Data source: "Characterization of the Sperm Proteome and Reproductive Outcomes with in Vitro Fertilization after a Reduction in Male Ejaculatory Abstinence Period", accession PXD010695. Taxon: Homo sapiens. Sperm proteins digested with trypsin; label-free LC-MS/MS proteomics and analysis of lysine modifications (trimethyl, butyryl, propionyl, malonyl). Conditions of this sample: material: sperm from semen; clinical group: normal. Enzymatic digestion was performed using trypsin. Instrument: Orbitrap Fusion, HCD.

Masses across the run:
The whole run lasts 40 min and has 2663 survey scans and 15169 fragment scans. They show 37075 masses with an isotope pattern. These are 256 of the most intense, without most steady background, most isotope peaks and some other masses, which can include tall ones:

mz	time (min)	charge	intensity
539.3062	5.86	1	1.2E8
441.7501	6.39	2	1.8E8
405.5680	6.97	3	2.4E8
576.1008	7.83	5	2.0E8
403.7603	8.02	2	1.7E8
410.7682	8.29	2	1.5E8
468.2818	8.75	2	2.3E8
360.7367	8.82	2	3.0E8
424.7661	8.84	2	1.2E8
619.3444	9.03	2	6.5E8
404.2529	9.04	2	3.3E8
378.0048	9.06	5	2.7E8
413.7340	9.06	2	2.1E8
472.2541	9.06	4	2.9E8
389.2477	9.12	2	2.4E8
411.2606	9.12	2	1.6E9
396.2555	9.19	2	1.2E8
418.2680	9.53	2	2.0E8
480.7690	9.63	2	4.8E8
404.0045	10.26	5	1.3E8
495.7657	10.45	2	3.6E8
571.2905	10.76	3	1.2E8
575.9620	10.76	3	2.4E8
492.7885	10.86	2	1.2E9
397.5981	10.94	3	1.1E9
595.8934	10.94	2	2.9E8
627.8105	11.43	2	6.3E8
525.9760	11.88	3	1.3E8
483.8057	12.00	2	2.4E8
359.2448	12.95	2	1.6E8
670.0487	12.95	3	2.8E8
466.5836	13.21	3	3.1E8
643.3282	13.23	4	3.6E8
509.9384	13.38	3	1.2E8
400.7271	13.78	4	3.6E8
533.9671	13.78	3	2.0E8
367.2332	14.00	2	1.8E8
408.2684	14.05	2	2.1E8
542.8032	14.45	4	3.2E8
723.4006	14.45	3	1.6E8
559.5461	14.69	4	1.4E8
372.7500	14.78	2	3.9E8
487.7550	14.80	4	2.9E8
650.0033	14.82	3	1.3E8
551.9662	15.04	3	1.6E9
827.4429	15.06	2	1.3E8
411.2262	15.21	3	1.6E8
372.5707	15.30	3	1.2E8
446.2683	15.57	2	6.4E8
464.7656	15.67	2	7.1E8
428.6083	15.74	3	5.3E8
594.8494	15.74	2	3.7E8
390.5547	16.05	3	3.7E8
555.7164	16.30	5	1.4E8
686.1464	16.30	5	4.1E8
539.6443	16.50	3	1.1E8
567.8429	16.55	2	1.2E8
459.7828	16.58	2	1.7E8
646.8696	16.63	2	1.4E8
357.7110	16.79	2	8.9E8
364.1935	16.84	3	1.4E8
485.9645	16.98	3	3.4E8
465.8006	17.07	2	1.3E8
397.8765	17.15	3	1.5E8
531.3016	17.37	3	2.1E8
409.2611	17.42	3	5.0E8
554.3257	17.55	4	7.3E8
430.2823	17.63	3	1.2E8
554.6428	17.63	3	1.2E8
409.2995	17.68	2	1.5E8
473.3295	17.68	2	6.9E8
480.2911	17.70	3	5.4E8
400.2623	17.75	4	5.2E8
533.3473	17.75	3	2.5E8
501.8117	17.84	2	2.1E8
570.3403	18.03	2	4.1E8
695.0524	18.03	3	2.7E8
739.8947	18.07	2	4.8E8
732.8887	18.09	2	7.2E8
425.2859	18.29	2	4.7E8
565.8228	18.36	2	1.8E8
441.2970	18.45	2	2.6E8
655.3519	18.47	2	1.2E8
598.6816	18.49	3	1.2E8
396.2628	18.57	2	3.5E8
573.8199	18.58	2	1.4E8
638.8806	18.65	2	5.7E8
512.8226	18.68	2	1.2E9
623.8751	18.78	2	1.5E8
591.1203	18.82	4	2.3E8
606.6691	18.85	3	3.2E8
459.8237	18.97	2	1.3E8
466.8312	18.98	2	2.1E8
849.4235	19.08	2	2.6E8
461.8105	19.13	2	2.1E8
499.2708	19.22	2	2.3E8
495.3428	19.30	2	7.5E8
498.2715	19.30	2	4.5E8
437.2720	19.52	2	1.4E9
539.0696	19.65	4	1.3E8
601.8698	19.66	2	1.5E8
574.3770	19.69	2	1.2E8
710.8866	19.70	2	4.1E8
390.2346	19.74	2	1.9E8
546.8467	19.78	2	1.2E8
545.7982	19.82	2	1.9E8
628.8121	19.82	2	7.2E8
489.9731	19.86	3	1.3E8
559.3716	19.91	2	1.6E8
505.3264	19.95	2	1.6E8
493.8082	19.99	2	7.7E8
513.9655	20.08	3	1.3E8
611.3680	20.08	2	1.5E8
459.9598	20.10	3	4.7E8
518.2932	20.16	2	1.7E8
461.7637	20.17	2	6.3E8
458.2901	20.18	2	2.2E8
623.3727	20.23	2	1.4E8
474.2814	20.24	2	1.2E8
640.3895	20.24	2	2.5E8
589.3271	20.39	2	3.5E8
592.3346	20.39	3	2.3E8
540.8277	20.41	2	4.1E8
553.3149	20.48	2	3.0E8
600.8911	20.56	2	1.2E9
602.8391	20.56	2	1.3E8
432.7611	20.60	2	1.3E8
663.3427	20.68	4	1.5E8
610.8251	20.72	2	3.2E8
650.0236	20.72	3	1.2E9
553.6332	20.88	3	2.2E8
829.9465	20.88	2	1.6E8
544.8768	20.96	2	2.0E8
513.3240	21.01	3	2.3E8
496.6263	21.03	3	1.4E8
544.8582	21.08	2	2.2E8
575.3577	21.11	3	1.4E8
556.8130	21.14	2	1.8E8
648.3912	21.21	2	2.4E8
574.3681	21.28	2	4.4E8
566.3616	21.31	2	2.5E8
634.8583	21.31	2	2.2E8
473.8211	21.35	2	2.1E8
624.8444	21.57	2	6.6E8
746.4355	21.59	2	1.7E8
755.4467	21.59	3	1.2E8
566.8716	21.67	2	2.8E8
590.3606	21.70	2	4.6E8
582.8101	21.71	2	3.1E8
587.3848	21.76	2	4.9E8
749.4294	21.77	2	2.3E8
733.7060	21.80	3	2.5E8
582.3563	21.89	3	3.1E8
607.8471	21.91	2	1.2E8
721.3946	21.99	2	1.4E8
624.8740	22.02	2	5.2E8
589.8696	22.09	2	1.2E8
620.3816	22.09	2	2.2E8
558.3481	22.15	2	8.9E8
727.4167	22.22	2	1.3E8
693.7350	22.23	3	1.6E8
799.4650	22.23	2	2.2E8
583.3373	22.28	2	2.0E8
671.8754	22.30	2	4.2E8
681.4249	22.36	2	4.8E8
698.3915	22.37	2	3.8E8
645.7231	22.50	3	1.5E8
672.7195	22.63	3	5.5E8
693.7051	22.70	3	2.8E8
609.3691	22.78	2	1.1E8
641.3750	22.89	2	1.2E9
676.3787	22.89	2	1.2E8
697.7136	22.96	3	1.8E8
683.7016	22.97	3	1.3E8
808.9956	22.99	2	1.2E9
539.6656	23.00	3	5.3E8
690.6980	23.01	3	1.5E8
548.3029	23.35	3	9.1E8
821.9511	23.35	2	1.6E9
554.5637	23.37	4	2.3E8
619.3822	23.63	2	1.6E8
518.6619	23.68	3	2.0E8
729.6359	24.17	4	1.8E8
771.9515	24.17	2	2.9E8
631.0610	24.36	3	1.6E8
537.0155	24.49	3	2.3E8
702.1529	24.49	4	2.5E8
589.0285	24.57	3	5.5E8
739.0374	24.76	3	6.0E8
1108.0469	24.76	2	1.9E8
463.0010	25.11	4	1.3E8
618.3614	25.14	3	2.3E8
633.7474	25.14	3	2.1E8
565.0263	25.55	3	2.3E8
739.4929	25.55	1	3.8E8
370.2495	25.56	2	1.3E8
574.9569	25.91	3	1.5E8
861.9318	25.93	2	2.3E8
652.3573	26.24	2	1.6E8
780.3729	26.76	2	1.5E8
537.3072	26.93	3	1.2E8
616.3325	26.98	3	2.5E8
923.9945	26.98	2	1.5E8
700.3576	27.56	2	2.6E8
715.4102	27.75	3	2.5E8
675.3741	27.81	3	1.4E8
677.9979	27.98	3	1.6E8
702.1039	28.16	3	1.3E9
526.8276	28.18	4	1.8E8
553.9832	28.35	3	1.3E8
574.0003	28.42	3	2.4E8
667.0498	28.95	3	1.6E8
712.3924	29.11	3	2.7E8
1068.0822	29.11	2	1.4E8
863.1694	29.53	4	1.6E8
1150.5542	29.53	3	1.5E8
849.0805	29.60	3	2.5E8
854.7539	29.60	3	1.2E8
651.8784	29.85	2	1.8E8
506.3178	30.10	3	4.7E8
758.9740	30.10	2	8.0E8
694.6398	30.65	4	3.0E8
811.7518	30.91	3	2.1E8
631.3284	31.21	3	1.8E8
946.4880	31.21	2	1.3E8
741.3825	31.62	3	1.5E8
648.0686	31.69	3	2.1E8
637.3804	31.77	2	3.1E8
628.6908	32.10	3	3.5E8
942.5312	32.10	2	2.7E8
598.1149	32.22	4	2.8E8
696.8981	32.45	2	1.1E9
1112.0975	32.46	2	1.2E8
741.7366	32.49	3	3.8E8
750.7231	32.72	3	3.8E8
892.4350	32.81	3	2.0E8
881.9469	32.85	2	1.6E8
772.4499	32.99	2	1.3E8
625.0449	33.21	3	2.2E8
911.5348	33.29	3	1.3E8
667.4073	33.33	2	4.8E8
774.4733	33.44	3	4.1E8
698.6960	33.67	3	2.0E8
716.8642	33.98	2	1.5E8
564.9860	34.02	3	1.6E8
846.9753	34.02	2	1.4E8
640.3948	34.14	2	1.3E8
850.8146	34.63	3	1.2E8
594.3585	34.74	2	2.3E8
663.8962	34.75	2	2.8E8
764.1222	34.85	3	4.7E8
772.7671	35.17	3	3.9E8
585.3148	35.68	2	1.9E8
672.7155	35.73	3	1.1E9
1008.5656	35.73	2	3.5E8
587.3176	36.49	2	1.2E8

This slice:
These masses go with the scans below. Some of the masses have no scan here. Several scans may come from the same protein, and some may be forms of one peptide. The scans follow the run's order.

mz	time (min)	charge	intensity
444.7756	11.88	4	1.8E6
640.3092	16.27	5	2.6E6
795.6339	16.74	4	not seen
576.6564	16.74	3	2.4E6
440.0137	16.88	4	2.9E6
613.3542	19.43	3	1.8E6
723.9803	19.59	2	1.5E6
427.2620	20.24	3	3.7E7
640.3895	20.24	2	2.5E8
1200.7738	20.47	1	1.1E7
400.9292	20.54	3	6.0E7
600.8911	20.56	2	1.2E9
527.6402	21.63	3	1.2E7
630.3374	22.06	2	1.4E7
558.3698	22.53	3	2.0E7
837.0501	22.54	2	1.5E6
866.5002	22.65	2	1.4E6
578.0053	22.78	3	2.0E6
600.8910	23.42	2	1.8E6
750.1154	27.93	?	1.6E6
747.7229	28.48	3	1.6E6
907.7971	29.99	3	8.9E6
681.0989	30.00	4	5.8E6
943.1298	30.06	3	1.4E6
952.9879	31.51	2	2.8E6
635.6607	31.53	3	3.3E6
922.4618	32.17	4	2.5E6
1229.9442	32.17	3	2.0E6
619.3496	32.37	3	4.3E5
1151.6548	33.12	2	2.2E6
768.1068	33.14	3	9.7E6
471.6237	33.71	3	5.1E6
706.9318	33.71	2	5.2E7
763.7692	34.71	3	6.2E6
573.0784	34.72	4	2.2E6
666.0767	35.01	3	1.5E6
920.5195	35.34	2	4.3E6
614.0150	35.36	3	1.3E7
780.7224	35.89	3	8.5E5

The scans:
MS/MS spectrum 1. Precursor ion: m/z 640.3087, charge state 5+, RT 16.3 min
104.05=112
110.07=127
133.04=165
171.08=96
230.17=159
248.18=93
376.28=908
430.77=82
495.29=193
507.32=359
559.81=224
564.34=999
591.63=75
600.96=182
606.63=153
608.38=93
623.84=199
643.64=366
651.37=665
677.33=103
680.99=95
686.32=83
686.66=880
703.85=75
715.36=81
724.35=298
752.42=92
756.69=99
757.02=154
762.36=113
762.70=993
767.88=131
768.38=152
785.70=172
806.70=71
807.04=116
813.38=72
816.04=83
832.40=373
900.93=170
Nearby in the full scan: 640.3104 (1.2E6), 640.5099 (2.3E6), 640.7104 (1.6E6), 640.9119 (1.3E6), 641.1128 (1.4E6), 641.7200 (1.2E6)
Proposed peptide: [TMT6plex]-SDK[TMT6plex]AEEQC[Carbamidomethyl]QEHQELDC[Carbamidomethyl]TSGMK[TMT6plex]
Estimated confidence: 0.99
Assigned peaks: y3 = 564.34, b15+++ = 762.70, y1 = 376.28, b13+++ = 686.66, y4 = 651.37, b10++ = 832.40, b12+++ = 643.64, y2 = 507.32, b14+++ = 724.35, b6++ = 559.81, b7++ = 623.84, b5++ = 495.29, b11+++ = 600.96, b11++ = 900.93, imm. C(cam) = 133.04, tag ion = 230.17, b9++ isotope = 768.38, b9++ = 767.88, imm. H = 110.07, imm. M = 104.05, y5 = 752.42, b16+++ = 816.04, b4++ = 430.77, b8++ = 703.85

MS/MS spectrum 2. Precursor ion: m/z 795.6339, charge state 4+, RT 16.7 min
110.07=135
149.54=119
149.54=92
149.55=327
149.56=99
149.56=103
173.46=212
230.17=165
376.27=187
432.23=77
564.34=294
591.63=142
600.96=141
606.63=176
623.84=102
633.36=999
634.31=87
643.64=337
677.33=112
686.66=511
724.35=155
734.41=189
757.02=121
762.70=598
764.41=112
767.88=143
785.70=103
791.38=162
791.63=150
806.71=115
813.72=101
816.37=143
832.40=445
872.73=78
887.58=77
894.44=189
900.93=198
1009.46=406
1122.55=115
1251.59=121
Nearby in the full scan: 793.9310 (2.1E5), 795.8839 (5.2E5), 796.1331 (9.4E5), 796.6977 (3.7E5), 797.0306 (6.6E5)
Relative to scan 1, this peptide measures about 18.00 Da lighter. Recurring here: that scan's b11++, b11+++, b12+++, b13+++, b14+++, b15+++, y1 and y3. Moved by the same mass: that scan's y4 to 633.36, y5 to 734.41.
Proposed peptide: [TMT6plex]-SDK[TMT6plex]AEEQC[Carbamidomethyl]QEHQELDC[Carbamidomethyl]TS[Dehydrated]GMK[TMT6plex]
Estimated confidence: 0.85
Other contenders: [TMT6plex]-SDK[TMT6plex]AEEQC[Carbamidomethyl]QEHQELDC[Carbamidomethyl]T[Dehydrated]SGMK[TMT6plex] (prob. 0.05)
Assigned peaks, assuming the first: y4 = 633.36, b15+++ = 762.70, b13+++ = 686.66, b10++ = 832.40, y7 = 1009.46, b12+++ = 643.64, y3 = 564.34, b11++ = 900.93, y6 = 894.44, y5 = 734.41, y1 = 376.27, tag ion = 230.17, precursor-NH3++++ = 791.38, b14+++ = 724.35, precursor-NH3++++ isotope = 791.63, b9++ = 767.88, b11+++ = 600.96, imm. H = 110.07, y9 = 1251.59, y8 = 1122.55, b7++ = 623.84, b18+++ = 872.73, b2 = 432.23

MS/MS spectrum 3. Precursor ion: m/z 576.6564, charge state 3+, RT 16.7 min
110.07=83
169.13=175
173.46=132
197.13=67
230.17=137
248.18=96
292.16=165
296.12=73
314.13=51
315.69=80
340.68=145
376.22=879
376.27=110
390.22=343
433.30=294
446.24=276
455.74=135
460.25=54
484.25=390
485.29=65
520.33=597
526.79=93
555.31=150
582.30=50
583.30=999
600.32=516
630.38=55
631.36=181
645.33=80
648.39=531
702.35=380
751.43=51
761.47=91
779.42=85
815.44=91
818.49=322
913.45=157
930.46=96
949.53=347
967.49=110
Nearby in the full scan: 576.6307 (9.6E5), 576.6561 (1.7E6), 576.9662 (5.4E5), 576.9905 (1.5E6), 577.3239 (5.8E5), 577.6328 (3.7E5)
Proposed peptide: [TMT6plex]-TDHPVMGIQSGK[TMT6plex]
Estimated confidence: 0.99
Assigned peaks: b3 = 583.30, y3 = 520.33, y4 = 648.39, b7++ = 484.25, y7 = 949.53, b5++ = 390.22, y6 = 818.49, y2 = 433.30, b2 = 446.24, y4-NH3 = 631.36, internal PV-CO = 169.13, b3++ = 292.16, a3 = 555.31, b4++ = 340.68, tag ion = 230.17, b6++ = 455.74, b7 = 967.49, y1 = 376.27, y5 = 761.47, b5 = 779.42, imm. H = 110.07, y4-H2O++ = 315.69, internal PV = 197.13, y4-H2O = 630.38, a5 = 751.43

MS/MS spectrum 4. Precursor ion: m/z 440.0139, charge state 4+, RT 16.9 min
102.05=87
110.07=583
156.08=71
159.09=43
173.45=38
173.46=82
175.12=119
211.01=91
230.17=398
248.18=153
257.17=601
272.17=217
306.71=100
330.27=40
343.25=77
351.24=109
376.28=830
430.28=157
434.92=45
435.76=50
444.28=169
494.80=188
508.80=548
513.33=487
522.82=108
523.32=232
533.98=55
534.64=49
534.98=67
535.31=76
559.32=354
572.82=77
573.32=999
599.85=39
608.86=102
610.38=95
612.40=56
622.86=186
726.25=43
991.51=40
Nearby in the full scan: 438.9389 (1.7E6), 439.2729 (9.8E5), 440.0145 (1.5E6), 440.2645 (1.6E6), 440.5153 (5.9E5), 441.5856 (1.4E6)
Proposed peptide: [TMT6plex]-K[TMT6plex]NWEEVHK[TMT6plex]
Estimated confidence: 0.99
Assigned peaks: b5++ = 573.32, y1 = 376.28, y2++ = 257.17, imm. H = 110.07, b4++ = 508.80, y2 = 513.33, tag ion = 230.17, b6++ = 622.86, b3++ = 444.28, b2++ = 351.24, y3++ = 306.71, imm. E = 102.05, y3 = 612.40, imm. W = 159.09

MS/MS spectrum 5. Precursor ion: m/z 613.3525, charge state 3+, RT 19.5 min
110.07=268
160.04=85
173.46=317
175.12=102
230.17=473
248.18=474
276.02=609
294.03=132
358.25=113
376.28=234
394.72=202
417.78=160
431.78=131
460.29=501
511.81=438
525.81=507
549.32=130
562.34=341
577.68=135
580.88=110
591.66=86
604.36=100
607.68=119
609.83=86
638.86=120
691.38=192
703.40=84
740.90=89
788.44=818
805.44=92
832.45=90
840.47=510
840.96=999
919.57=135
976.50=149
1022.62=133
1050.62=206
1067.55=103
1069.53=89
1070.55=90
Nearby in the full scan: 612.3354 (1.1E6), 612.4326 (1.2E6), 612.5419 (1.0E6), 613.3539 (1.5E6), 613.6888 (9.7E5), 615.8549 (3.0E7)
Proposed peptide: [TMT6plex]-K[TMT6plex]QFGMPEGEK[TMT6plex]
Estimated confidence: 0.99
Assigned peaks: y5 = 788.44, b5++ = 525.81, b4++ = 460.29, tag ion = 230.17, y3 = 562.34, y1 = 376.28, b5 = 1050.62, y5++ = 394.72, y4 = 691.38, y7 = 976.50, b4 = 919.57, a5 = 1022.62, b3++ = 431.78, b7++ = 638.86, precursor-NH3+++ = 607.68, b2++ = 358.25

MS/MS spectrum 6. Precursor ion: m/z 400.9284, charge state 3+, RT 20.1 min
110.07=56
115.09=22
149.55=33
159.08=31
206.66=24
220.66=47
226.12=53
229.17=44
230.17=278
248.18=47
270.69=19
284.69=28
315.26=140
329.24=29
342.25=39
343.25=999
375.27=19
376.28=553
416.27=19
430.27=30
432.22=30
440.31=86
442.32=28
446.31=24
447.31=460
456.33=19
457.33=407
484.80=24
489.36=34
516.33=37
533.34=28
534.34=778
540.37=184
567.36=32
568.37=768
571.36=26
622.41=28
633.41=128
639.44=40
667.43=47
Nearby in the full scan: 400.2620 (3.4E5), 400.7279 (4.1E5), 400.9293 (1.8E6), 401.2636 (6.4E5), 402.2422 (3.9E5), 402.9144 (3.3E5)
Proposed peptide: [TMT6plex]-LPQVSAK[TMT6plex]
Estimated confidence: 0.99
Assigned peaks: b1 = 343.25, y3 = 534.34, b3 = 568.37, y1 = 376.28, y2 = 447.31, tag ion = 230.17, a3 = 540.37, a1 = 315.26, y4 = 633.41, b2 = 440.31, internal PQ = 226.12, b4 = 667.43, a4 = 639.44, y3-H2O = 516.33, internal SA = 159.08

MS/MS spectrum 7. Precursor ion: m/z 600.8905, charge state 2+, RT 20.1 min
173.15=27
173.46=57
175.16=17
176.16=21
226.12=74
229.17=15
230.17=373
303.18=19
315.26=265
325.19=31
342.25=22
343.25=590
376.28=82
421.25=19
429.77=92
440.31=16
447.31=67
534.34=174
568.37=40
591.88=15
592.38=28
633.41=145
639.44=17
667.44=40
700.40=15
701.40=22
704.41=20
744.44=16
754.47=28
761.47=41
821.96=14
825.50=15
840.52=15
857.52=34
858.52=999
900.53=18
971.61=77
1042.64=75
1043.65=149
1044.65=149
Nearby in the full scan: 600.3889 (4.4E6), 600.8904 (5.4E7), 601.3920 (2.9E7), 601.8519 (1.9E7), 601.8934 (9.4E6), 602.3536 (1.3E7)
Same neutral mass as scan 6, in a different charge state and at about the same time. Shared peaks include scan 6's b1, b2, b3, b4, y1, y2, y3 and y4.
Proposed peptide: [TMT6plex]-LPQVSAK[TMT6plex]
Estimated confidence: 0.99
Assigned peaks: y6 = 858.52, b1 = 343.25, tag ion = 230.17, a1 = 315.26, y3 = 534.34, y4 = 633.41, y6++ = 429.77, y1 = 376.28, internal PQ = 226.12, y2 = 447.31, y5 = 761.47, b3 = 568.37, b4 = 667.44, internal PQV = 325.19, precursor-NH3++ = 592.38, b5 = 754.47, y6-NH3++ = 421.25, a4 = 639.44, y5-NH3 = 744.44, b2 = 440.31, b6 = 825.50, precursor-H2O++ = 591.88, y6-H2O = 840.52

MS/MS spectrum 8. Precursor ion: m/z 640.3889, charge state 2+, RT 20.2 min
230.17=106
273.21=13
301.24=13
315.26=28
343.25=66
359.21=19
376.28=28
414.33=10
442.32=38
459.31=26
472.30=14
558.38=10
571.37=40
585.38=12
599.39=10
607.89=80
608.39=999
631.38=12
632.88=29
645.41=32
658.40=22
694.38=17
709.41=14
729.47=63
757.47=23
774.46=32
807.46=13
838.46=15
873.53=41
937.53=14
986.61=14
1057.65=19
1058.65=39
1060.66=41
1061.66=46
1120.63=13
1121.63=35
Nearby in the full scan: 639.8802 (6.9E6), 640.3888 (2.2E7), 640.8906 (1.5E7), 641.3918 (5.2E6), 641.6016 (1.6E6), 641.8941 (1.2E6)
Proposed peptide: [TMT6plex]-LVESVM[Oxidation]K[TMT6plex]
Estimated confidence: 0.99
Assigned peaks: precursor-CH4SO++ = 608.39, tag ion = 230.17, b1 = 343.25, a5 = 729.47, y6-CH4SO = 873.53, b3 = 571.37, b2 = 442.32, y4-CH4SO = 645.41, y5-CH4SO = 774.46, y1 = 376.28, a1 = 315.26, y2-CH4SO = 459.31, b5 = 757.47, b4 = 658.40, y5 = 838.46, y6 = 937.53, y4 = 709.41, precursor-H2O++ = 631.38, y3-CH4SO = 558.38, a2 = 414.33

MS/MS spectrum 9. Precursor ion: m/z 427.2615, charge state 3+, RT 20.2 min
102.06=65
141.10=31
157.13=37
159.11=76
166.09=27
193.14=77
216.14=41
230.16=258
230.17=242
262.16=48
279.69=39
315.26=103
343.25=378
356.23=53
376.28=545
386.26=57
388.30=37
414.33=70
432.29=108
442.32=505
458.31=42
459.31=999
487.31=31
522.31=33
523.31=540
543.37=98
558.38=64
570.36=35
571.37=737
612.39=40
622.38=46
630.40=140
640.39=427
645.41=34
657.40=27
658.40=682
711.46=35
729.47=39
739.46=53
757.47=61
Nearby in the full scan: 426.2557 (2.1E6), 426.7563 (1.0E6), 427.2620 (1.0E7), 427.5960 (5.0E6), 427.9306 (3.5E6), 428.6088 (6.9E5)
Same neutral mass as scan 8, in a different charge state and at about the same time. Recurring here: that scan's b1, b2, b3, b4, b5 and y1.
Proposed peptide: [TMT6plex]-LVESVM[Oxidation]K[TMT6plex]
Estimated confidence: 0.99
Assigned peaks: y2-CH4SO = 459.31, b3 = 571.37, b4 = 658.40, y1 = 376.28, y2 = 523.31, b2 = 442.32, b4-H2O = 640.39, b1 = 343.25, y2-CH4SO++ = 230.16, tag ion = 230.17, a4 = 630.40, a1 = 315.26, a3 = 543.37, a2 = 414.33, imm. E = 102.06, y3-CH4SO = 558.38, b5 = 757.47, b5-H2O = 739.46, y2++ = 262.16, y3 = 622.38, a5 = 729.47, y4-CH4SO = 645.41

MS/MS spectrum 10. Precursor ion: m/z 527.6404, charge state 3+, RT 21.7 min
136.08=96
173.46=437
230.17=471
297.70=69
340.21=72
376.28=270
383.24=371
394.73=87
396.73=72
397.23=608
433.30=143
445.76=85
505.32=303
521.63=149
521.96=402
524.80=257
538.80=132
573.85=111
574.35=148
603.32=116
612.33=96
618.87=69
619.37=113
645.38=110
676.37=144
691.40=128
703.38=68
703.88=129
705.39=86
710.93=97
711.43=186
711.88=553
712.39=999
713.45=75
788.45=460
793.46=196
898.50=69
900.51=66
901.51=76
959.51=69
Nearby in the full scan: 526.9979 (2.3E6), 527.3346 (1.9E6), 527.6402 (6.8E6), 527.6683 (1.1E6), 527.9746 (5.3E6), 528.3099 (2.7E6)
Proposed peptide: no confident match

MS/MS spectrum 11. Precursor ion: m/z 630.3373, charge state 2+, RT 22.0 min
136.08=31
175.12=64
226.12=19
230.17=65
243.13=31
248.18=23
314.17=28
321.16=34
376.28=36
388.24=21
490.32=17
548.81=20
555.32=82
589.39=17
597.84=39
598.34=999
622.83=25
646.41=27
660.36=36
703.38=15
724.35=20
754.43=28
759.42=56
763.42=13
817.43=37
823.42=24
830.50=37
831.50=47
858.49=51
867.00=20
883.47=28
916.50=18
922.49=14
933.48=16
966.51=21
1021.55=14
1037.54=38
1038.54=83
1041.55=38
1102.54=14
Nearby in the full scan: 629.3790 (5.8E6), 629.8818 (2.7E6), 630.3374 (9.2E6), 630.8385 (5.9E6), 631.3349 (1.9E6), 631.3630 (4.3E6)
Proposed peptide: [TMT6plex]-M[Oxidation]EAFVVYR
Estimated confidence: 0.90
Assigned peaks: precursor-CH4SO++ = 598.34, tag ion = 230.17, y1 = 175.12, b5-CH4SO = 759.42, b6-CH4SO = 858.49, b4-CH4SO = 660.36, y2-NH3 = 321.16, imm. Y = 136.08, y7 = 883.47, y6 = 754.43, b5 = 823.42, b4 = 724.35, b6 = 922.49, b7-CH4SO = 1021.55

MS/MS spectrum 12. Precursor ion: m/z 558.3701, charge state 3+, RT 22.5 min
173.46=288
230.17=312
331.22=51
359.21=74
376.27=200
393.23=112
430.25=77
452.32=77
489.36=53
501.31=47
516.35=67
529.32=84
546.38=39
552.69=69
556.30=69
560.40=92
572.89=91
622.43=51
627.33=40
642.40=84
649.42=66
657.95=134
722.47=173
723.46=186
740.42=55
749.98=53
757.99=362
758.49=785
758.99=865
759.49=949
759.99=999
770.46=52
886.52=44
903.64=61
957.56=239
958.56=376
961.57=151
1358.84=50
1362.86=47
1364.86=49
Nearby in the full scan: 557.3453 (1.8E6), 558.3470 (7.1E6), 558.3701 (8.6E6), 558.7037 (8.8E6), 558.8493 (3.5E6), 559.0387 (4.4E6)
Proposed peptide: [TMT6plex]-EAVLQGLK[TMT6plex]K[TMT6plex]
Estimated confidence: 0.99
Assigned peaks: tag ion = 230.17, y1 = 376.27, y8++ = 657.95, y6++ = 572.89, b3 = 529.32, b4 = 642.40, y4++ = 452.32, b2 = 430.25, b1 = 359.21, precursor-NH3+++ = 552.69, y5++ = 516.35, b8++ = 649.42, y4 = 903.64, b5 = 770.46, y7++ = 622.43, a1 = 331.22

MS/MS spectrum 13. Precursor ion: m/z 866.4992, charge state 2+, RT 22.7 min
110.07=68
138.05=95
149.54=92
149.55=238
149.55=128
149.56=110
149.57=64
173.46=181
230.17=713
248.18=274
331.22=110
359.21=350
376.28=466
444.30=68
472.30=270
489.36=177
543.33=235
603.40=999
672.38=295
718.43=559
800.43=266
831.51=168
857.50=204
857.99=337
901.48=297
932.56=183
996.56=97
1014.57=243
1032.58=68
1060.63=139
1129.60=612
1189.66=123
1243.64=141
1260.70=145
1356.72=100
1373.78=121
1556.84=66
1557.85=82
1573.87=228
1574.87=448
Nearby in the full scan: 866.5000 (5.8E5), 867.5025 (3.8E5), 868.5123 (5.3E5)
Proposed peptide: [TMT6plex]-ELAEQTLN[Deamidated]NIK[TMT6plex]
Estimated confidence: 0.99
Assigned peaks: y3 = 603.40, tag ion = 230.17, b8 = 1129.60, y4 = 718.43, y1 = 376.28, b1 = 359.21, precursor-NH3++ = 857.99, b6 = 901.48, b4 = 672.38, b2 = 472.30, b5 = 800.43, b7 = 1014.57, b3 = 543.33, precursor-H2O++ = 857.50, y6 = 932.56, y2 = 489.36, y5 = 831.51, y9 = 1260.70, b9 = 1243.64, y7 = 1060.63, y8 = 1189.66, y10 = 1373.78, a1 = 331.22, b10 = 1356.72, b7-H2O = 996.56, a2 = 444.30

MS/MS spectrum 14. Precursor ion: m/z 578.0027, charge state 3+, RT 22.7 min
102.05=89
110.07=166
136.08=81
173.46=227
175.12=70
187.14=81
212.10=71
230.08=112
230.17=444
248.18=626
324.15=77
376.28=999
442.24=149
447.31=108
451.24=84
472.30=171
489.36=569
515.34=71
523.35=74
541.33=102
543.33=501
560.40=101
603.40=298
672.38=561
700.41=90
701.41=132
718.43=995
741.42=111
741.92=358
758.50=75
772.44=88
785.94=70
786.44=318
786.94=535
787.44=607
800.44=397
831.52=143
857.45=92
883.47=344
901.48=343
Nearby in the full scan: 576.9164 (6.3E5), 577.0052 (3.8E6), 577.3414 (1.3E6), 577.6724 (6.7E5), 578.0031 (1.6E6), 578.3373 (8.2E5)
The same neutral mass as scan 13, at another charge and at about the same time. The peaks in common include that scan's b4, b5, b6, y1, y2, y3, y4 and y5.
Proposed peptide: [TMT6plex]-ELAEQTLN[Deamidated]NIK[TMT6plex]
Estimated confidence: 0.95
Assigned peaks: y1 = 376.28, y4 = 718.43, y2 = 489.36, b4 = 672.38, b3 = 543.33, tag ion = 230.17, b5 = 800.44, b6-H2O = 883.47, b6 = 901.48, y3 = 603.40, b2 = 472.30, y5 = 831.52, y4-NH3 = 701.41, internal N[Deamidated]N = 230.08, imm. E = 102.05, a5 = 772.44, a3 = 515.34

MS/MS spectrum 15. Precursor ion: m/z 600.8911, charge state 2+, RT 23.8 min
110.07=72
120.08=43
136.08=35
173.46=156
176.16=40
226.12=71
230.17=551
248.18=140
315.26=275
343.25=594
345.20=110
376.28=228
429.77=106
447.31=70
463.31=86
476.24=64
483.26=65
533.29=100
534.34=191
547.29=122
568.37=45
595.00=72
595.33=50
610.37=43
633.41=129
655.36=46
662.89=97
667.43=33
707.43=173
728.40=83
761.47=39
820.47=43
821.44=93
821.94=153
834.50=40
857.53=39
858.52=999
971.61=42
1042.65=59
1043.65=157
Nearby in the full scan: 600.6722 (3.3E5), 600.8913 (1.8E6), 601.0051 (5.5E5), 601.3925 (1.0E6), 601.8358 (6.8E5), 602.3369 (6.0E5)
The same precursor as scan 7, but 4 min later. Recurring here: that scan's b4, y1, y2, y3, y4, y5, y6 and y6++.
Proposed peptide: [TMT6plex]-LPQVSAK[TMT6plex]
Estimated confidence: 0.99
Assigned peaks: y6 = 858.52, b1 = 343.25, tag ion = 230.17, a1 = 315.26, y1 = 376.28, y3 = 534.34, y4 = 633.41, y6++ = 429.77, internal PQ = 226.12, y2 = 447.31, b3 = 568.37, y5 = 761.47, b4 = 667.43

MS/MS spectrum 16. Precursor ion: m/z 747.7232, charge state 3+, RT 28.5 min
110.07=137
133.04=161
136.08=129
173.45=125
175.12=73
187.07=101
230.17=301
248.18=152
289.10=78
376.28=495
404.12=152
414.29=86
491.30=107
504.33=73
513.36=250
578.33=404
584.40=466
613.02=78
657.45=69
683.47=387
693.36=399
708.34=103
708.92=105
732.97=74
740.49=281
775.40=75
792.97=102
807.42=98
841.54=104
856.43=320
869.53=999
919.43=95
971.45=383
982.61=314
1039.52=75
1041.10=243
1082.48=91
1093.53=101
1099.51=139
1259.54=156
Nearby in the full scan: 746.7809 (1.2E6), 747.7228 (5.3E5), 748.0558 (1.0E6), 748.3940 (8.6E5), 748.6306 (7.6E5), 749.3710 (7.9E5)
Proposed peptide: [TMT6plex]-ALVAVGEIC[Carbamidomethyl]QDYDSDK[TMT6plex]
Estimated confidence: 0.99
Assigned peaks: b7 = 869.53, y1 = 376.28, b4 = 584.40, y3 = 578.33, y4 = 693.36, b5 = 683.47, y6 = 971.45, y5 = 856.43, b8 = 982.61, tag ion = 230.17, b6 = 740.49, b3 = 513.36, imm. C(cam) = 133.04, y8 = 1259.54, internal C[Carbamidomethyl]QD = 404.12, y7 = 1099.51, imm. Y = 136.08, y2 = 491.30, a7 = 841.54, internal GE = 187.07, y7-NH3 = 1082.48, b2 = 414.29, internal C[Carbamidomethyl]Q = 289.10

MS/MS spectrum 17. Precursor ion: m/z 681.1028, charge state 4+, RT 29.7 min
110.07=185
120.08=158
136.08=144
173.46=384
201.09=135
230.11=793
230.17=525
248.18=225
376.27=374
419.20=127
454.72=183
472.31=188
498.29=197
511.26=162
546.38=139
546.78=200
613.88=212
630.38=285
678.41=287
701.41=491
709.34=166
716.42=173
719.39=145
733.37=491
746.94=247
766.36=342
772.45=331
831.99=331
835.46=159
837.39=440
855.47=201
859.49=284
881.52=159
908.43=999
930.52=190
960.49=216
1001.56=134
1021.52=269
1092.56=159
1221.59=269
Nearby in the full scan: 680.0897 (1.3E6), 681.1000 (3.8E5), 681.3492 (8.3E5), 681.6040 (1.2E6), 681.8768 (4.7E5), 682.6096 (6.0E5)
Proposed peptide: [TMT6plex]-YSNDGAALAELEEQAASANK[TMT6plex]PN
Estimated confidence: 0.99
Assigned peaks: b7 = 908.43, y2 = 230.11, tag ion = 230.17, y4 = 701.41, b6 = 837.39, b5 = 766.36, y5 = 772.45, internal SANK[TMT6plex] = 630.38, y6 = 859.49, b10 = 1221.59, b8 = 1021.52, y7 = 930.52, internal NK[TMT6plex] = 472.31, b4 = 709.34, b9 = 1092.56, imm. Y = 136.08, internal AE = 201.09, y8 = 1001.56

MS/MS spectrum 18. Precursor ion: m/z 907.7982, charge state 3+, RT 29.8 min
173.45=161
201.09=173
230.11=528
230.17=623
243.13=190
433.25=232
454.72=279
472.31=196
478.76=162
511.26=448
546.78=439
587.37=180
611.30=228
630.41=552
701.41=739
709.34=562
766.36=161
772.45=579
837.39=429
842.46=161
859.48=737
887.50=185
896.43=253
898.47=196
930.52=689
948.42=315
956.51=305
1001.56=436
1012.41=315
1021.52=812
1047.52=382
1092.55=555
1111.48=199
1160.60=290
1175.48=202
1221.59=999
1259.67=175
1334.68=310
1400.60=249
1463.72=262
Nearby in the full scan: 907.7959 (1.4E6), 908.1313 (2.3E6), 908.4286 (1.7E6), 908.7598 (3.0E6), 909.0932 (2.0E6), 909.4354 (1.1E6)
Same neutral mass as scan 17, in a different charge state and at about the same time. Recurring here: that scan's b9, b10, y2, y4, y5, y6, y7 and y8.
Proposed peptide: [TMT6plex]-YSNDGAALAELEEQAASANK[TMT6plex]PN
Estimated confidence: 0.99
Assigned peaks: b10 = 1221.59, b8 = 1021.52, y4 = 701.41, y6 = 859.48, y7 = 930.52, tag ion = 230.17, y5 = 772.45, b4 = 709.34, b9 = 1092.55, y2 = 230.11, y8 = 1001.56, b6 = 837.39, b11 = 1334.68, b12 = 1463.72, internal NK[TMT6plex] = 472.31, y15-H2O++ = 898.47, internal EL = 243.13, y3 = 587.37, internal AE = 201.09, y6-NH3 = 842.46, b5 = 766.36

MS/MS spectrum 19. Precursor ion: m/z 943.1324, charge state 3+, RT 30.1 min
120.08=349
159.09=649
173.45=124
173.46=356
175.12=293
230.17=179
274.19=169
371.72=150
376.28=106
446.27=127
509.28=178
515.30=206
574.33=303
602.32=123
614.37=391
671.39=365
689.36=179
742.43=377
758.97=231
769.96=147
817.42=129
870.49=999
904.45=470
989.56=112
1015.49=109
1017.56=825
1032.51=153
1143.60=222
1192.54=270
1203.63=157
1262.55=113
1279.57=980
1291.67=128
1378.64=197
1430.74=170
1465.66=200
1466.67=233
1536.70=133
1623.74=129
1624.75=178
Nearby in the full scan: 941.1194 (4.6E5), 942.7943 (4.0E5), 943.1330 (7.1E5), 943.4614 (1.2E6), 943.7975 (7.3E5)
Proposed peptide: [TMT6plex]-DGLVGAQFWSASVSC[Carbamidomethyl]QSQDQTAVR picked at isotope +1
Estimated confidence: 0.99
Assigned peaks: b7 = 870.49, y11 = 1279.57, b8 = 1017.56, imm. W = 159.09, y8 = 904.45, b4 = 614.37, b6 = 742.43, b5 = 671.39, imm. F = 120.08, y5 = 574.33, y1 = 175.12, y10 = 1192.54, y13 isotope = 1466.67, b3 = 515.30, y13 = 1465.66, y12 = 1378.64, y6 = 689.36, tag ion = 230.17, y15 isotope = 1624.75, b12-H2O = 1430.74, y2 = 274.19, b9 = 1203.63, y9 = 1032.51, y14 = 1536.70, y7 = 817.42, y15 = 1623.74, y4 = 446.27, y11-NH3 = 1262.55, a8 = 989.56, y9-NH3 = 1015.49

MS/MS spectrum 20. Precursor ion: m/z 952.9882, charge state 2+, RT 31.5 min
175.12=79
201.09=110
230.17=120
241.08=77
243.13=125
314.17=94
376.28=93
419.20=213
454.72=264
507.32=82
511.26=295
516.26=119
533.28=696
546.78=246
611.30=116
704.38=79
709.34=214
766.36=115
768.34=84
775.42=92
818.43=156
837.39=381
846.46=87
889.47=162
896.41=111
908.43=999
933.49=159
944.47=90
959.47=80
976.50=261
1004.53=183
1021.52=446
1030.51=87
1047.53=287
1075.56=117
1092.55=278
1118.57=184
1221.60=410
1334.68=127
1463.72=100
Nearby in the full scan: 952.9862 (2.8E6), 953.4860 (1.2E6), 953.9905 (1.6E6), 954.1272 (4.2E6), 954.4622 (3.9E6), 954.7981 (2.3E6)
Proposed peptide: [TMT6plex]-DMYEQFQNIMK[TMT6plex]
Estimated confidence: 0.90
Assigned peaks: tag ion = 230.17, a3 = 611.30, b5 = 896.41, y1 = 376.28, precursor-NH3++ = 944.47, b4 = 768.34, y2 = 507.32

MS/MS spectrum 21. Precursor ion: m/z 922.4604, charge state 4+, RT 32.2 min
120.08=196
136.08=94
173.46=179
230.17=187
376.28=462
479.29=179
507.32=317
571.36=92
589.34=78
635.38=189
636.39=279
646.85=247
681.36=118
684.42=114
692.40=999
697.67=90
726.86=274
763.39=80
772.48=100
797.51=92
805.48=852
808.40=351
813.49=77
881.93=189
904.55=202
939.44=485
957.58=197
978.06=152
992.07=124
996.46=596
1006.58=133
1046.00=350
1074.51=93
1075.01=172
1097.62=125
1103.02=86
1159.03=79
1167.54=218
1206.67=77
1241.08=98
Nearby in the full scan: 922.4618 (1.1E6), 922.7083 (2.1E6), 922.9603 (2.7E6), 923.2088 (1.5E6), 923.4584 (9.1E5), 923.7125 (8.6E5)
Proposed peptide: [TMT6plex]-K[TMT6plex]ASPDGYDC[Carbamidomethyl]YFDNVGGEFSNTVIGQMK[TMT6plex]
Estimated confidence: 0.99
Assigned peaks: y4 = 692.40, y5 = 805.48, b13++ = 996.46, b12++ = 939.44, y1 = 376.28, b10++ = 808.40, b14++ = 1046.00, y2 = 507.32, b9++ = 726.86, b8++ = 646.85, b17++ = 1167.54, y6 = 904.55, b5 = 957.58, imm. F = 120.08, y3 = 635.38, b11++ = 881.93, tag ion = 230.17, b5++ = 479.29, b15++ isotope = 1075.01, b18++ = 1241.08, imm. Y = 136.08, b15++ = 1074.51, b16++ = 1103.02, b17-NH3++ = 1159.03, b7++ = 589.34, y9 = 1206.67

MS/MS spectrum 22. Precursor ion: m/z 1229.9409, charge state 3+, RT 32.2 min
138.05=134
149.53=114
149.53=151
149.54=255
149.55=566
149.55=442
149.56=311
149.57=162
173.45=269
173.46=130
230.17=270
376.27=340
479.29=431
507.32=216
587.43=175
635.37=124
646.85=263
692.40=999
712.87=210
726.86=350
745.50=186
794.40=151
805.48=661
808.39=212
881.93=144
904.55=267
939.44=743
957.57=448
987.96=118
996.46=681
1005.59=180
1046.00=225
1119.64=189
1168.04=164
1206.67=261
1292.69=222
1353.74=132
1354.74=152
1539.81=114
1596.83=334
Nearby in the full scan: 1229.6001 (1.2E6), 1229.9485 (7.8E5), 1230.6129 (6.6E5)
Proposed peptide: [TMT6plex]-K[TMT6plex]ASPDGYDC[Carbamidomethyl]YFDNVGGEFSNTVIGQMK[TMT6plex] picked at isotope +1
Estimated confidence: 0.99
Assigned peaks: y4 = 692.40, b12++ = 939.44, b13++ = 996.46, y5 = 805.48, b5 = 957.57, b5++ = 479.29, b9++ = 726.86, y1 = 376.27, y13 = 1596.83, tag ion = 230.17, y6 = 904.55, b8++ = 646.85, y9 = 1206.67, b14++ = 1046.00, b8 = 1292.69, y2 = 507.32, b10++ = 808.39, y8 = 1119.64, b3 = 745.50, y7 = 1005.59, b1 = 587.43, y10 isotope = 1354.74, b11++ = 881.93, y10 = 1353.74, y3 = 635.37, b13-NH3++ = 987.96, y12 = 1539.81

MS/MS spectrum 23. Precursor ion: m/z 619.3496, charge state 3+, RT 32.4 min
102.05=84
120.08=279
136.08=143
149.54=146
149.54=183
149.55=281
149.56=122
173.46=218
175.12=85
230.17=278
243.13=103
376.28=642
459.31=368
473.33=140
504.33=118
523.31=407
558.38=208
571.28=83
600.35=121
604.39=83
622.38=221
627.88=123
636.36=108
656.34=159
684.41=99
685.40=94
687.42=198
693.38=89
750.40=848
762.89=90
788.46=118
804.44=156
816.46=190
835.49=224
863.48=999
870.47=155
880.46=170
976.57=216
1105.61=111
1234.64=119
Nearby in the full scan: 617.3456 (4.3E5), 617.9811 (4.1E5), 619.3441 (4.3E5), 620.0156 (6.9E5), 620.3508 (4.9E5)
Proposed peptide: [TMT6plex]-GYSVGGLLQ[Deamidated]EVM[Oxidation]K[TMT6plex]
Estimated confidence: 0.99
Assigned peaks: b7 = 863.48, b6 = 750.40, y1 = 376.28, y2 = 523.31, y2-CH4SO = 459.31, tag ion = 230.17, a7 = 835.49, y3 = 622.38, b8 = 976.57, y3-CH4SO = 558.38, y4-CH4SO = 687.42, y5-CH4SO = 816.46, y5 = 880.46, imm. Y = 136.08, b10 = 1234.64, b9 = 1105.61, b4 = 636.36, internal LQ[Deamidated] = 243.13, b5 = 693.38, imm. E = 102.05

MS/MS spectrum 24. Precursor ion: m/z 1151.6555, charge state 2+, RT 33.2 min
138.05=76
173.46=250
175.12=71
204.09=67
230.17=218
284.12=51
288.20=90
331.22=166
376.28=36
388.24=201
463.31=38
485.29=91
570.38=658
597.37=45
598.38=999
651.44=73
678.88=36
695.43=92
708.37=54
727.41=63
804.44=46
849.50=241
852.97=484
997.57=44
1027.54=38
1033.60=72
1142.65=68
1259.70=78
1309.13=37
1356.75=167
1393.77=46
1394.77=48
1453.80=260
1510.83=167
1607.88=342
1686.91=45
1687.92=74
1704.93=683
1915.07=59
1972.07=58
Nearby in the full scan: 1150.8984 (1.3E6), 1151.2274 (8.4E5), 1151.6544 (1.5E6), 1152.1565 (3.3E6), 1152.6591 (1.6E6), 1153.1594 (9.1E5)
Proposed peptide: [TMT6plex]-TGPLPPGPPPEIVIYQELR
Estimated confidence: 0.99
Assigned peaks: b4 = 598.38, y15 = 1704.93, a4 = 570.38, y15++ = 852.97, y14 = 1607.88, y12 = 1453.80, b7 = 849.50, tag ion = 230.17, b2 = 388.24, y11 = 1356.75, y13 = 1510.83, b1 = 331.22, b5 = 695.43, b3 = 485.29, y2 = 288.20, y10 = 1259.70, y15-NH3 = 1687.92, y8 = 1033.60, y1 = 175.12, precursor-H2O++ = 1142.65, y12++ = 727.41, y17 = 1915.07, y18 = 1972.07, y5 = 708.37, y14++ = 804.44, y15-H2O = 1686.91, y11++ = 678.88

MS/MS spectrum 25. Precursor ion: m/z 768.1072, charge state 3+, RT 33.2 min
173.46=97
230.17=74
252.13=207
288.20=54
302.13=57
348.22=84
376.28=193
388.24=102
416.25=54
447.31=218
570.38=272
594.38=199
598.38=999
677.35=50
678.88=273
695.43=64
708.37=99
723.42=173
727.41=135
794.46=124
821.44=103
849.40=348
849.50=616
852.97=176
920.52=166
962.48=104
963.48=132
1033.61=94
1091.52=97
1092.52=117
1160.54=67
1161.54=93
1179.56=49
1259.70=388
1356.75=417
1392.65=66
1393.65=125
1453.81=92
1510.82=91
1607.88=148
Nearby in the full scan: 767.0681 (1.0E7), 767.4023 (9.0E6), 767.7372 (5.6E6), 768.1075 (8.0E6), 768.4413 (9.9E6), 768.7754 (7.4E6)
Same neutral mass as scan 24, at another charge and at about the same time. Recurring here: scan 24's y10, y11, y11++, y12, y12++, y13, y14 and y15++.
Proposed peptide: [TMT6plex]-TGPLPPGPPPEIVIYQELR
Estimated confidence: 0.99
Assigned peaks: b4 = 598.38, b7 = 849.50, y11 = 1356.75, y10 = 1259.70, y11++ = 678.88, a4 = 570.38, internal PPG = 252.13, y15++ = 852.97, y7 = 920.52, y14 = 1607.88, y12++ = 727.41, b2 = 388.24, y5 = 708.37, y8 = 1033.61, y12 = 1453.81, y13 = 1510.82, tag ion = 230.17, b5 = 695.43, y2 = 288.20

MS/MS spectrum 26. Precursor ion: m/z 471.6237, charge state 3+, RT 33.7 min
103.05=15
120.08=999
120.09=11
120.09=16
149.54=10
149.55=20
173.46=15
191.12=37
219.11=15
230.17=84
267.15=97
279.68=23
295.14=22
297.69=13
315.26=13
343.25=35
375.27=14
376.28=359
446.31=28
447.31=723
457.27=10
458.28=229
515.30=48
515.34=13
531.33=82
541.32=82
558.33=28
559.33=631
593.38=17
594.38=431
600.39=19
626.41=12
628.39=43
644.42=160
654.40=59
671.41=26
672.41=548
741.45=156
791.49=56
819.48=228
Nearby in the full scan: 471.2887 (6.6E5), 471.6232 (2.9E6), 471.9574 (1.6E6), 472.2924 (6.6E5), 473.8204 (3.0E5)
Proposed peptide: [TMT6plex]-LDTIFFAK[TMT6plex]
Estimated confidence: 0.99
Assigned peaks: imm. F = 120.08, y2 = 447.31, b3 = 559.33, b4 = 672.41, y3 = 594.38, y1 = 376.28, b2 = 458.28, b5 = 819.48, a4 = 644.42, y4 = 741.45, internal FF-CO = 267.15, tag ion = 230.17, a3 = 531.33, b3-H2O = 541.32, b4-H2O = 654.40, a5 = 791.49, internal FA-CO = 191.12, b1 = 343.25, internal FF = 295.14, internal FA = 219.11, y3++ = 297.69, a1 = 315.26

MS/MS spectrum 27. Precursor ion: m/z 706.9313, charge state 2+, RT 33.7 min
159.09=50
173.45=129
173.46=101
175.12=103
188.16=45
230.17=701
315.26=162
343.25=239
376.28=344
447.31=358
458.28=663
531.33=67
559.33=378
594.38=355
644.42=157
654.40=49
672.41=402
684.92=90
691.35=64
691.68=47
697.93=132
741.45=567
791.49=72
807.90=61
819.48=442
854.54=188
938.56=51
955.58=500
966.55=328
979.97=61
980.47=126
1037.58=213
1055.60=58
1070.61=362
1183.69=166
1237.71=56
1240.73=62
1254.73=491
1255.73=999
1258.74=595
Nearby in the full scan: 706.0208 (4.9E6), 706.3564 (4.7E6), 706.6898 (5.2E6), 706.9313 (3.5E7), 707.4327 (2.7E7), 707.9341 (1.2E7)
The same neutral mass as scan 26, in a different charge state and at about the same time. The peaks in common include that scan's b2, b3, b4, b5, y1, y2, y3 and y4.
Proposed peptide: [TMT6plex]-LDTIFFAK[TMT6plex]
Estimated confidence: 0.99
Assigned peaks: tag ion = 230.17, b2 = 458.28, y4 = 741.45, y6 = 955.58, b5 = 819.48, b4 = 672.41, b3 = 559.33, y7 = 1070.61, y2 = 447.31, y3 = 594.38, y1 = 376.28, b6 = 966.55, b1 = 343.25, b7 = 1037.58, y5 = 854.54, a1 = 315.26, a4 = 644.42, precursor-H2O++ = 697.93, a5 = 791.49, a3 = 531.33, y6-NH3 = 938.56, b4-H2O = 654.40

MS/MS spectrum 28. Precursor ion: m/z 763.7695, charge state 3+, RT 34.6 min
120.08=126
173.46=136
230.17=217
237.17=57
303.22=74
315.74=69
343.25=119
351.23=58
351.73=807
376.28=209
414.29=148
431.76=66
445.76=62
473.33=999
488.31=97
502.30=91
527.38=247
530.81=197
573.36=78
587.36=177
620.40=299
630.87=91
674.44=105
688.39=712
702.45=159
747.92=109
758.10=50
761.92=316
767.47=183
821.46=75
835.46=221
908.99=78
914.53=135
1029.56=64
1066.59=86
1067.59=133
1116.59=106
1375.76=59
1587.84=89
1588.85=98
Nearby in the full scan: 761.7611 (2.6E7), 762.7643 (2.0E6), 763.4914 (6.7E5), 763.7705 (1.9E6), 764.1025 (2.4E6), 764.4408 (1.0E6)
Proposed peptide: [TMT6plex]-K[TMT6plex]N[Deamidated]GMIGLSDFFFPK[TMT6plex]
Estimated confidence: 0.99
Assigned peaks: y2 = 473.33, b2++ = 351.73, b9++ = 688.39, b10++ = 761.92, y3 = 620.40, b11++ = 835.46, tag ion = 230.17, y1 = 376.28, b6++ = 530.81, y4 = 767.47, b7++ = 587.36, b2 = 702.45, y5 = 914.53, imm. F = 120.08, y7 = 1116.59, y12 isotope = 1588.85, b8++ = 630.87, b5++ = 502.30, y12 = 1587.84, b12++ = 908.99, y6 = 1029.56, b4++ = 445.76, b9 = 1375.76, y2++ = 237.17, precursor-NH3+++ = 758.10

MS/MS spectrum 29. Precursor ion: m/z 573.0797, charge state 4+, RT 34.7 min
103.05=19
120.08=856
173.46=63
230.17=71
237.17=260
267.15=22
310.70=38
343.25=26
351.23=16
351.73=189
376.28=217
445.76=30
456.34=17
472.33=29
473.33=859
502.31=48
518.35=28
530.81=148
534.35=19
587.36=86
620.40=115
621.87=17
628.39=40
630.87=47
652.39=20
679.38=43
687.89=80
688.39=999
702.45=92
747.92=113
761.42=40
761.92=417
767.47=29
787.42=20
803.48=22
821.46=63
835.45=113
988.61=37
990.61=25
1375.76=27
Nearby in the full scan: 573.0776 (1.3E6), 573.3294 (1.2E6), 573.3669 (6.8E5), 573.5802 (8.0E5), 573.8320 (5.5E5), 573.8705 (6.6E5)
Same neutral mass as scan 28, at another charge and at about the same time. The peaks in common include that scan's b9++, b10++, b11++, y1, y2, y2++, y3 and y4.
Proposed peptide: [TMT6plex]-K[TMT6plex]N[Deamidated]GMIGLSDFFFPK[TMT6plex]
Estimated confidence: 0.99
Assigned peaks: b9++ = 688.39, y2 = 473.33, imm. F = 120.08, b10++ = 761.92, y2++ = 237.17, y1 = 376.28, b2++ = 351.73, b6++ = 530.81, y3 = 620.40, b11++ = 835.45, b2 = 702.45, b7++ = 587.36, tag ion = 230.17, b5++ = 502.31, b8++ = 630.87, b9-H2O++ = 679.38, y3++ = 310.70, b4++ = 445.76, y4 = 767.47, b9 = 1375.76, b8-H2O++ = 621.87

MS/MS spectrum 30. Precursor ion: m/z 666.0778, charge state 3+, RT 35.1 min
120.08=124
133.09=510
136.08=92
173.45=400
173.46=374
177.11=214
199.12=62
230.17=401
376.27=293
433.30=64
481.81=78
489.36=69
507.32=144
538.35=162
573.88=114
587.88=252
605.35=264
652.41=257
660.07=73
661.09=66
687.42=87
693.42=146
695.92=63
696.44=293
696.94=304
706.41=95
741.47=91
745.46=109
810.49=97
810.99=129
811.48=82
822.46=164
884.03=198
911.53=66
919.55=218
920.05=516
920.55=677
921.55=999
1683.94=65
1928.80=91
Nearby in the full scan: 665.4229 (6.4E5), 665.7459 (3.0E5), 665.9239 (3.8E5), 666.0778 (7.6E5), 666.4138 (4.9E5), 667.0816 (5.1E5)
Proposed peptide: [TMT6plex]-FIDK[TMT6plex]LVESVMK[TMT6plex]
Estimated confidence: 0.99
Assigned peaks: tag ion = 230.17, y8++ isotope = 696.94, y8++ = 696.44, y1 = 376.27, b3 = 605.35, b7++ = 652.41, b6++ = 587.88, y5 = 822.46, b5++ = 538.35, y4 = 693.42, y2 = 507.32, y10++ isotope = 810.99, imm. F = 120.08, b9++ = 745.46, y10++ = 810.49, b4++ = 481.81, precursor-H2O+++ = 660.07, b8++ = 695.92

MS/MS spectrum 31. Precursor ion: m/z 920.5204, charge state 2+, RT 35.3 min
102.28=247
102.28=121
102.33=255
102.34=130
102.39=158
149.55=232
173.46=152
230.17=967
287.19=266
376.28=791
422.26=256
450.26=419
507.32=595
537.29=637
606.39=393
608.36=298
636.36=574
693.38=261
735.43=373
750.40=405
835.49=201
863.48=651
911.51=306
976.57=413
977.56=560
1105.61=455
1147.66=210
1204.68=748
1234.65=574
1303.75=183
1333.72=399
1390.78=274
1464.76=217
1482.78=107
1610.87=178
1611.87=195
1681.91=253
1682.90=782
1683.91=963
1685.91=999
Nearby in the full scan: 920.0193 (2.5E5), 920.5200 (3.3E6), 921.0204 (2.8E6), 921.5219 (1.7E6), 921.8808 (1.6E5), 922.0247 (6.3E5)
Against scan 23, this peptide measures about 16.00 Da lighter. Shared peaks include scan 23's b4, b5, b6, b7, b8, b9, b10 and y1. Moved by the same mass: that scan's y2 to 507.32, y3 to 606.39.
Proposed peptide: [TMT6plex]-GYSVGGLLQ[Deamidated]EVMK[TMT6plex]
Estimated confidence: 0.99
Assigned peaks: tag ion = 230.17, y1 = 376.28, y9 = 1204.68, b7 = 863.48, b3 = 537.29, y2 = 507.32, b10 = 1234.65, b4 = 636.36, y6 = 977.56, b9 = 1105.61, b2 = 450.26, b8 = 976.57, b6 = 750.40, b11 = 1333.72, y3 = 606.39, y4 = 735.43, precursor-H2O++ = 911.51, a4 = 608.36, y11 = 1390.78, b1 = 287.19, b5 = 693.38, a2 = 422.26, b12 = 1464.76, y8 = 1147.66, a7 = 835.49, y10 = 1303.75

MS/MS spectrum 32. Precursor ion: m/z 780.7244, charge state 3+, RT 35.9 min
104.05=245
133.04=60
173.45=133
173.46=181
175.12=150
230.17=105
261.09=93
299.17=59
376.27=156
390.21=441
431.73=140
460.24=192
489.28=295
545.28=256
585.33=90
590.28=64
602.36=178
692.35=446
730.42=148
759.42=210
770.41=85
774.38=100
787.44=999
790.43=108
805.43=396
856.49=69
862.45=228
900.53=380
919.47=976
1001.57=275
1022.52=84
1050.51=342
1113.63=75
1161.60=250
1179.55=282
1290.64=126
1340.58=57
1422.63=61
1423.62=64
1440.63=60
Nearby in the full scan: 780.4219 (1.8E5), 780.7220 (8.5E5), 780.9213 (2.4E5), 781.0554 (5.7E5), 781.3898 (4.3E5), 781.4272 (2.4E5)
Proposed peptide: [TMT6plex]-EADFLGGMEC[Carbamidomethyl]TLGQIVSQR
Estimated confidence: 0.99
Assigned peaks: y7 = 787.44, b7 = 919.47, b4 = 692.35, y3 = 390.21, b5 = 805.43, y8 = 900.53, b8 = 1050.51, y4 = 489.28, b9 = 1179.55, y9 = 1001.57, b3 = 545.28, y10 = 1161.60, imm. M = 104.05, b6 = 862.45, y5 = 602.36, y1 = 175.12, y6 = 730.42, y11 = 1290.64, tag ion = 230.17, internal ME = 261.09, y5-NH3 = 585.33, y7-NH3 = 770.41, a8 = 1022.52, b11-H2O isotope = 1423.62, b11-H2O = 1422.63, b11 = 1440.63, imm. C(cam) = 133.04, internal LGQ = 299.17

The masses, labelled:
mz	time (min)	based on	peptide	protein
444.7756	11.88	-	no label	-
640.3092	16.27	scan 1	[TMT6plex]-SDK[TMT6plex]AEEQC[Carbamidomethyl]QEHQELDC[Carbamidomethyl]TSGMK[TMT6plex]	AKAP4
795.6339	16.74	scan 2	[TMT6plex]-SDK[TMT6plex]AEEQC[Carbamidomethyl]QEHQELDC[Carbamidomethyl]TS[Dehydrated]GMK[TMT6plex] (site uncertain)	AKAP4
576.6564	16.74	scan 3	[TMT6plex]-TDHPVMGIQSGK[TMT6plex]	ENKUR
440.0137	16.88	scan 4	[TMT6plex]-K[TMT6plex]NWEEVHK[TMT6plex]	ENKUR
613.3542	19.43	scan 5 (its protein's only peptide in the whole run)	[TMT6plex]-K[TMT6plex]QFGMPEGEK[TMT6plex]	TBC1D9B (rests on one peptide)
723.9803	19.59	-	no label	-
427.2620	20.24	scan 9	[TMT6plex]-LVESVM[Oxidation]K[TMT6plex]	AKAP4
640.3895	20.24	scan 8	[TMT6plex]-LVESVM[Oxidation]K[TMT6plex]	AKAP4
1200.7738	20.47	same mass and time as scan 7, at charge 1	[TMT6plex]-LPQVSAK[TMT6plex]	AKAP4
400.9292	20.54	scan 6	[TMT6plex]-LPQVSAK[TMT6plex]	AKAP4
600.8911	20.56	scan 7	[TMT6plex]-LPQVSAK[TMT6plex]	AKAP4
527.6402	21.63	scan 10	no label	-
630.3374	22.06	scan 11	[TMT6plex]-M[Oxidation]EAFVVYR	PTGR1
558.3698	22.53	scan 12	[TMT6plex]-EAVLQGLK[TMT6plex]K[TMT6plex]	ENKUR
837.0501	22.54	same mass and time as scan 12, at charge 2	[TMT6plex]-EAVLQGLK[TMT6plex]K[TMT6plex]	ENKUR
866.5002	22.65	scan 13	[TMT6plex]-ELAEQTLN[Deamidated]NIK[TMT6plex]	DDX1
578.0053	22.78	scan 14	[TMT6plex]-ELAEQTLN[Deamidated]NIK[TMT6plex]	DDX1
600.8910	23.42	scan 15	[TMT6plex]-LPQVSAK[TMT6plex]	AKAP4
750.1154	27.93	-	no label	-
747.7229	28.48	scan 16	[TMT6plex]-ALVAVGEIC[Carbamidomethyl]QDYDSDK[TMT6plex]	CPNE4
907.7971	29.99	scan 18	[TMT6plex]-YSNDGAALAELEEQAASANK[TMT6plex]PN	AKAP4
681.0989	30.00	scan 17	[TMT6plex]-YSNDGAALAELEEQAASANK[TMT6plex]PN	AKAP4
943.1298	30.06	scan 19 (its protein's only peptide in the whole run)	[TMT6plex]-DGLVGAQFWSASVSC[Carbamidomethyl]QSQDQTAVR picked at isotope +1	DPEP3 (rests on one peptide)
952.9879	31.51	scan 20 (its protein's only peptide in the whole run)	[TMT6plex]-DMYEQFQNIMK[TMT6plex]	SRP54 (rests on one peptide)
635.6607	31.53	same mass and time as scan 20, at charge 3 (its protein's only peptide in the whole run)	[TMT6plex]-DMYEQFQNIMK[TMT6plex]	SRP54 (rests on one peptide)
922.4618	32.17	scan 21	[TMT6plex]-K[TMT6plex]ASPDGYDC[Carbamidomethyl]YFDNVGGEFSNTVIGQMK[TMT6plex]	PTGR1
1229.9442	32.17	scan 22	[TMT6plex]-K[TMT6plex]ASPDGYDC[Carbamidomethyl]YFDNVGGEFSNTVIGQMK[TMT6plex] picked at isotope +1	PTGR1
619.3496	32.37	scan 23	[TMT6plex]-GYSVGGLLQ[Deamidated]EVM[Oxidation]K[TMT6plex]	AKAP4
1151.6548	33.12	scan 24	[TMT6plex]-TGPLPPGPPPEIVIYQELR	PTGR1
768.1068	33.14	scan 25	[TMT6plex]-TGPLPPGPPPEIVIYQELR	PTGR1
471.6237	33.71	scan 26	[TMT6plex]-LDTIFFAK[TMT6plex]	UCHL5
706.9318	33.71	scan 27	[TMT6plex]-LDTIFFAK[TMT6plex]	UCHL5
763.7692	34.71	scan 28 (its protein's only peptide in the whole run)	[TMT6plex]-K[TMT6plex]N[Deamidated]GMIGLSDFFFPK[TMT6plex]	ROPN1L (rests on one peptide)
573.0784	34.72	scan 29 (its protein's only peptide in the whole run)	[TMT6plex]-K[TMT6plex]N[Deamidated]GMIGLSDFFFPK[TMT6plex]	ROPN1L (rests on one peptide)
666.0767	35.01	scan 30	[TMT6plex]-FIDK[TMT6plex]LVESVMK[TMT6plex]	AKAP4
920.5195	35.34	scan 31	[TMT6plex]-GYSVGGLLQ[Deamidated]EVMK[TMT6plex]	AKAP4
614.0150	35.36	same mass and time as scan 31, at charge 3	[TMT6plex]-GYSVGGLLQ[Deamidated]EVMK[TMT6plex]	AKAP4
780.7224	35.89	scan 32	[TMT6plex]-EADFLGGMEC[Carbamidomethyl]TLGQIVSQR	CPNE4

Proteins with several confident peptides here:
- Scans 1, 2, 6, 7, 8, 9, 15, 17, 18, 23, 30 and 31: 6 peptides of A-kinase anchor protein 4 (AKAP4, Q5JQC9). These scans cover residues 670-690, 696-706, 714-735, 804-810 and 815-827 of its 854 residues.
- Scans 3, 4 and 12: 3 peptides of Enkurin (ENKUR, Q8TC29). These scans cover residues 92-103 and 194-209 of its 256 residues.
- Scans 11, 21, 22, 24 and 25: 3 peptides of Prostaglandin reductase 1 (PTGR1, Q14914). These scans cover residues 205-231 and 248-274 of its 329 residues.
- Scans 16 and 32: 2 peptides of Copine-4 (CPNE4, Q96A23). These scans cover residues 107-125 and 341-356 of its 557 residues.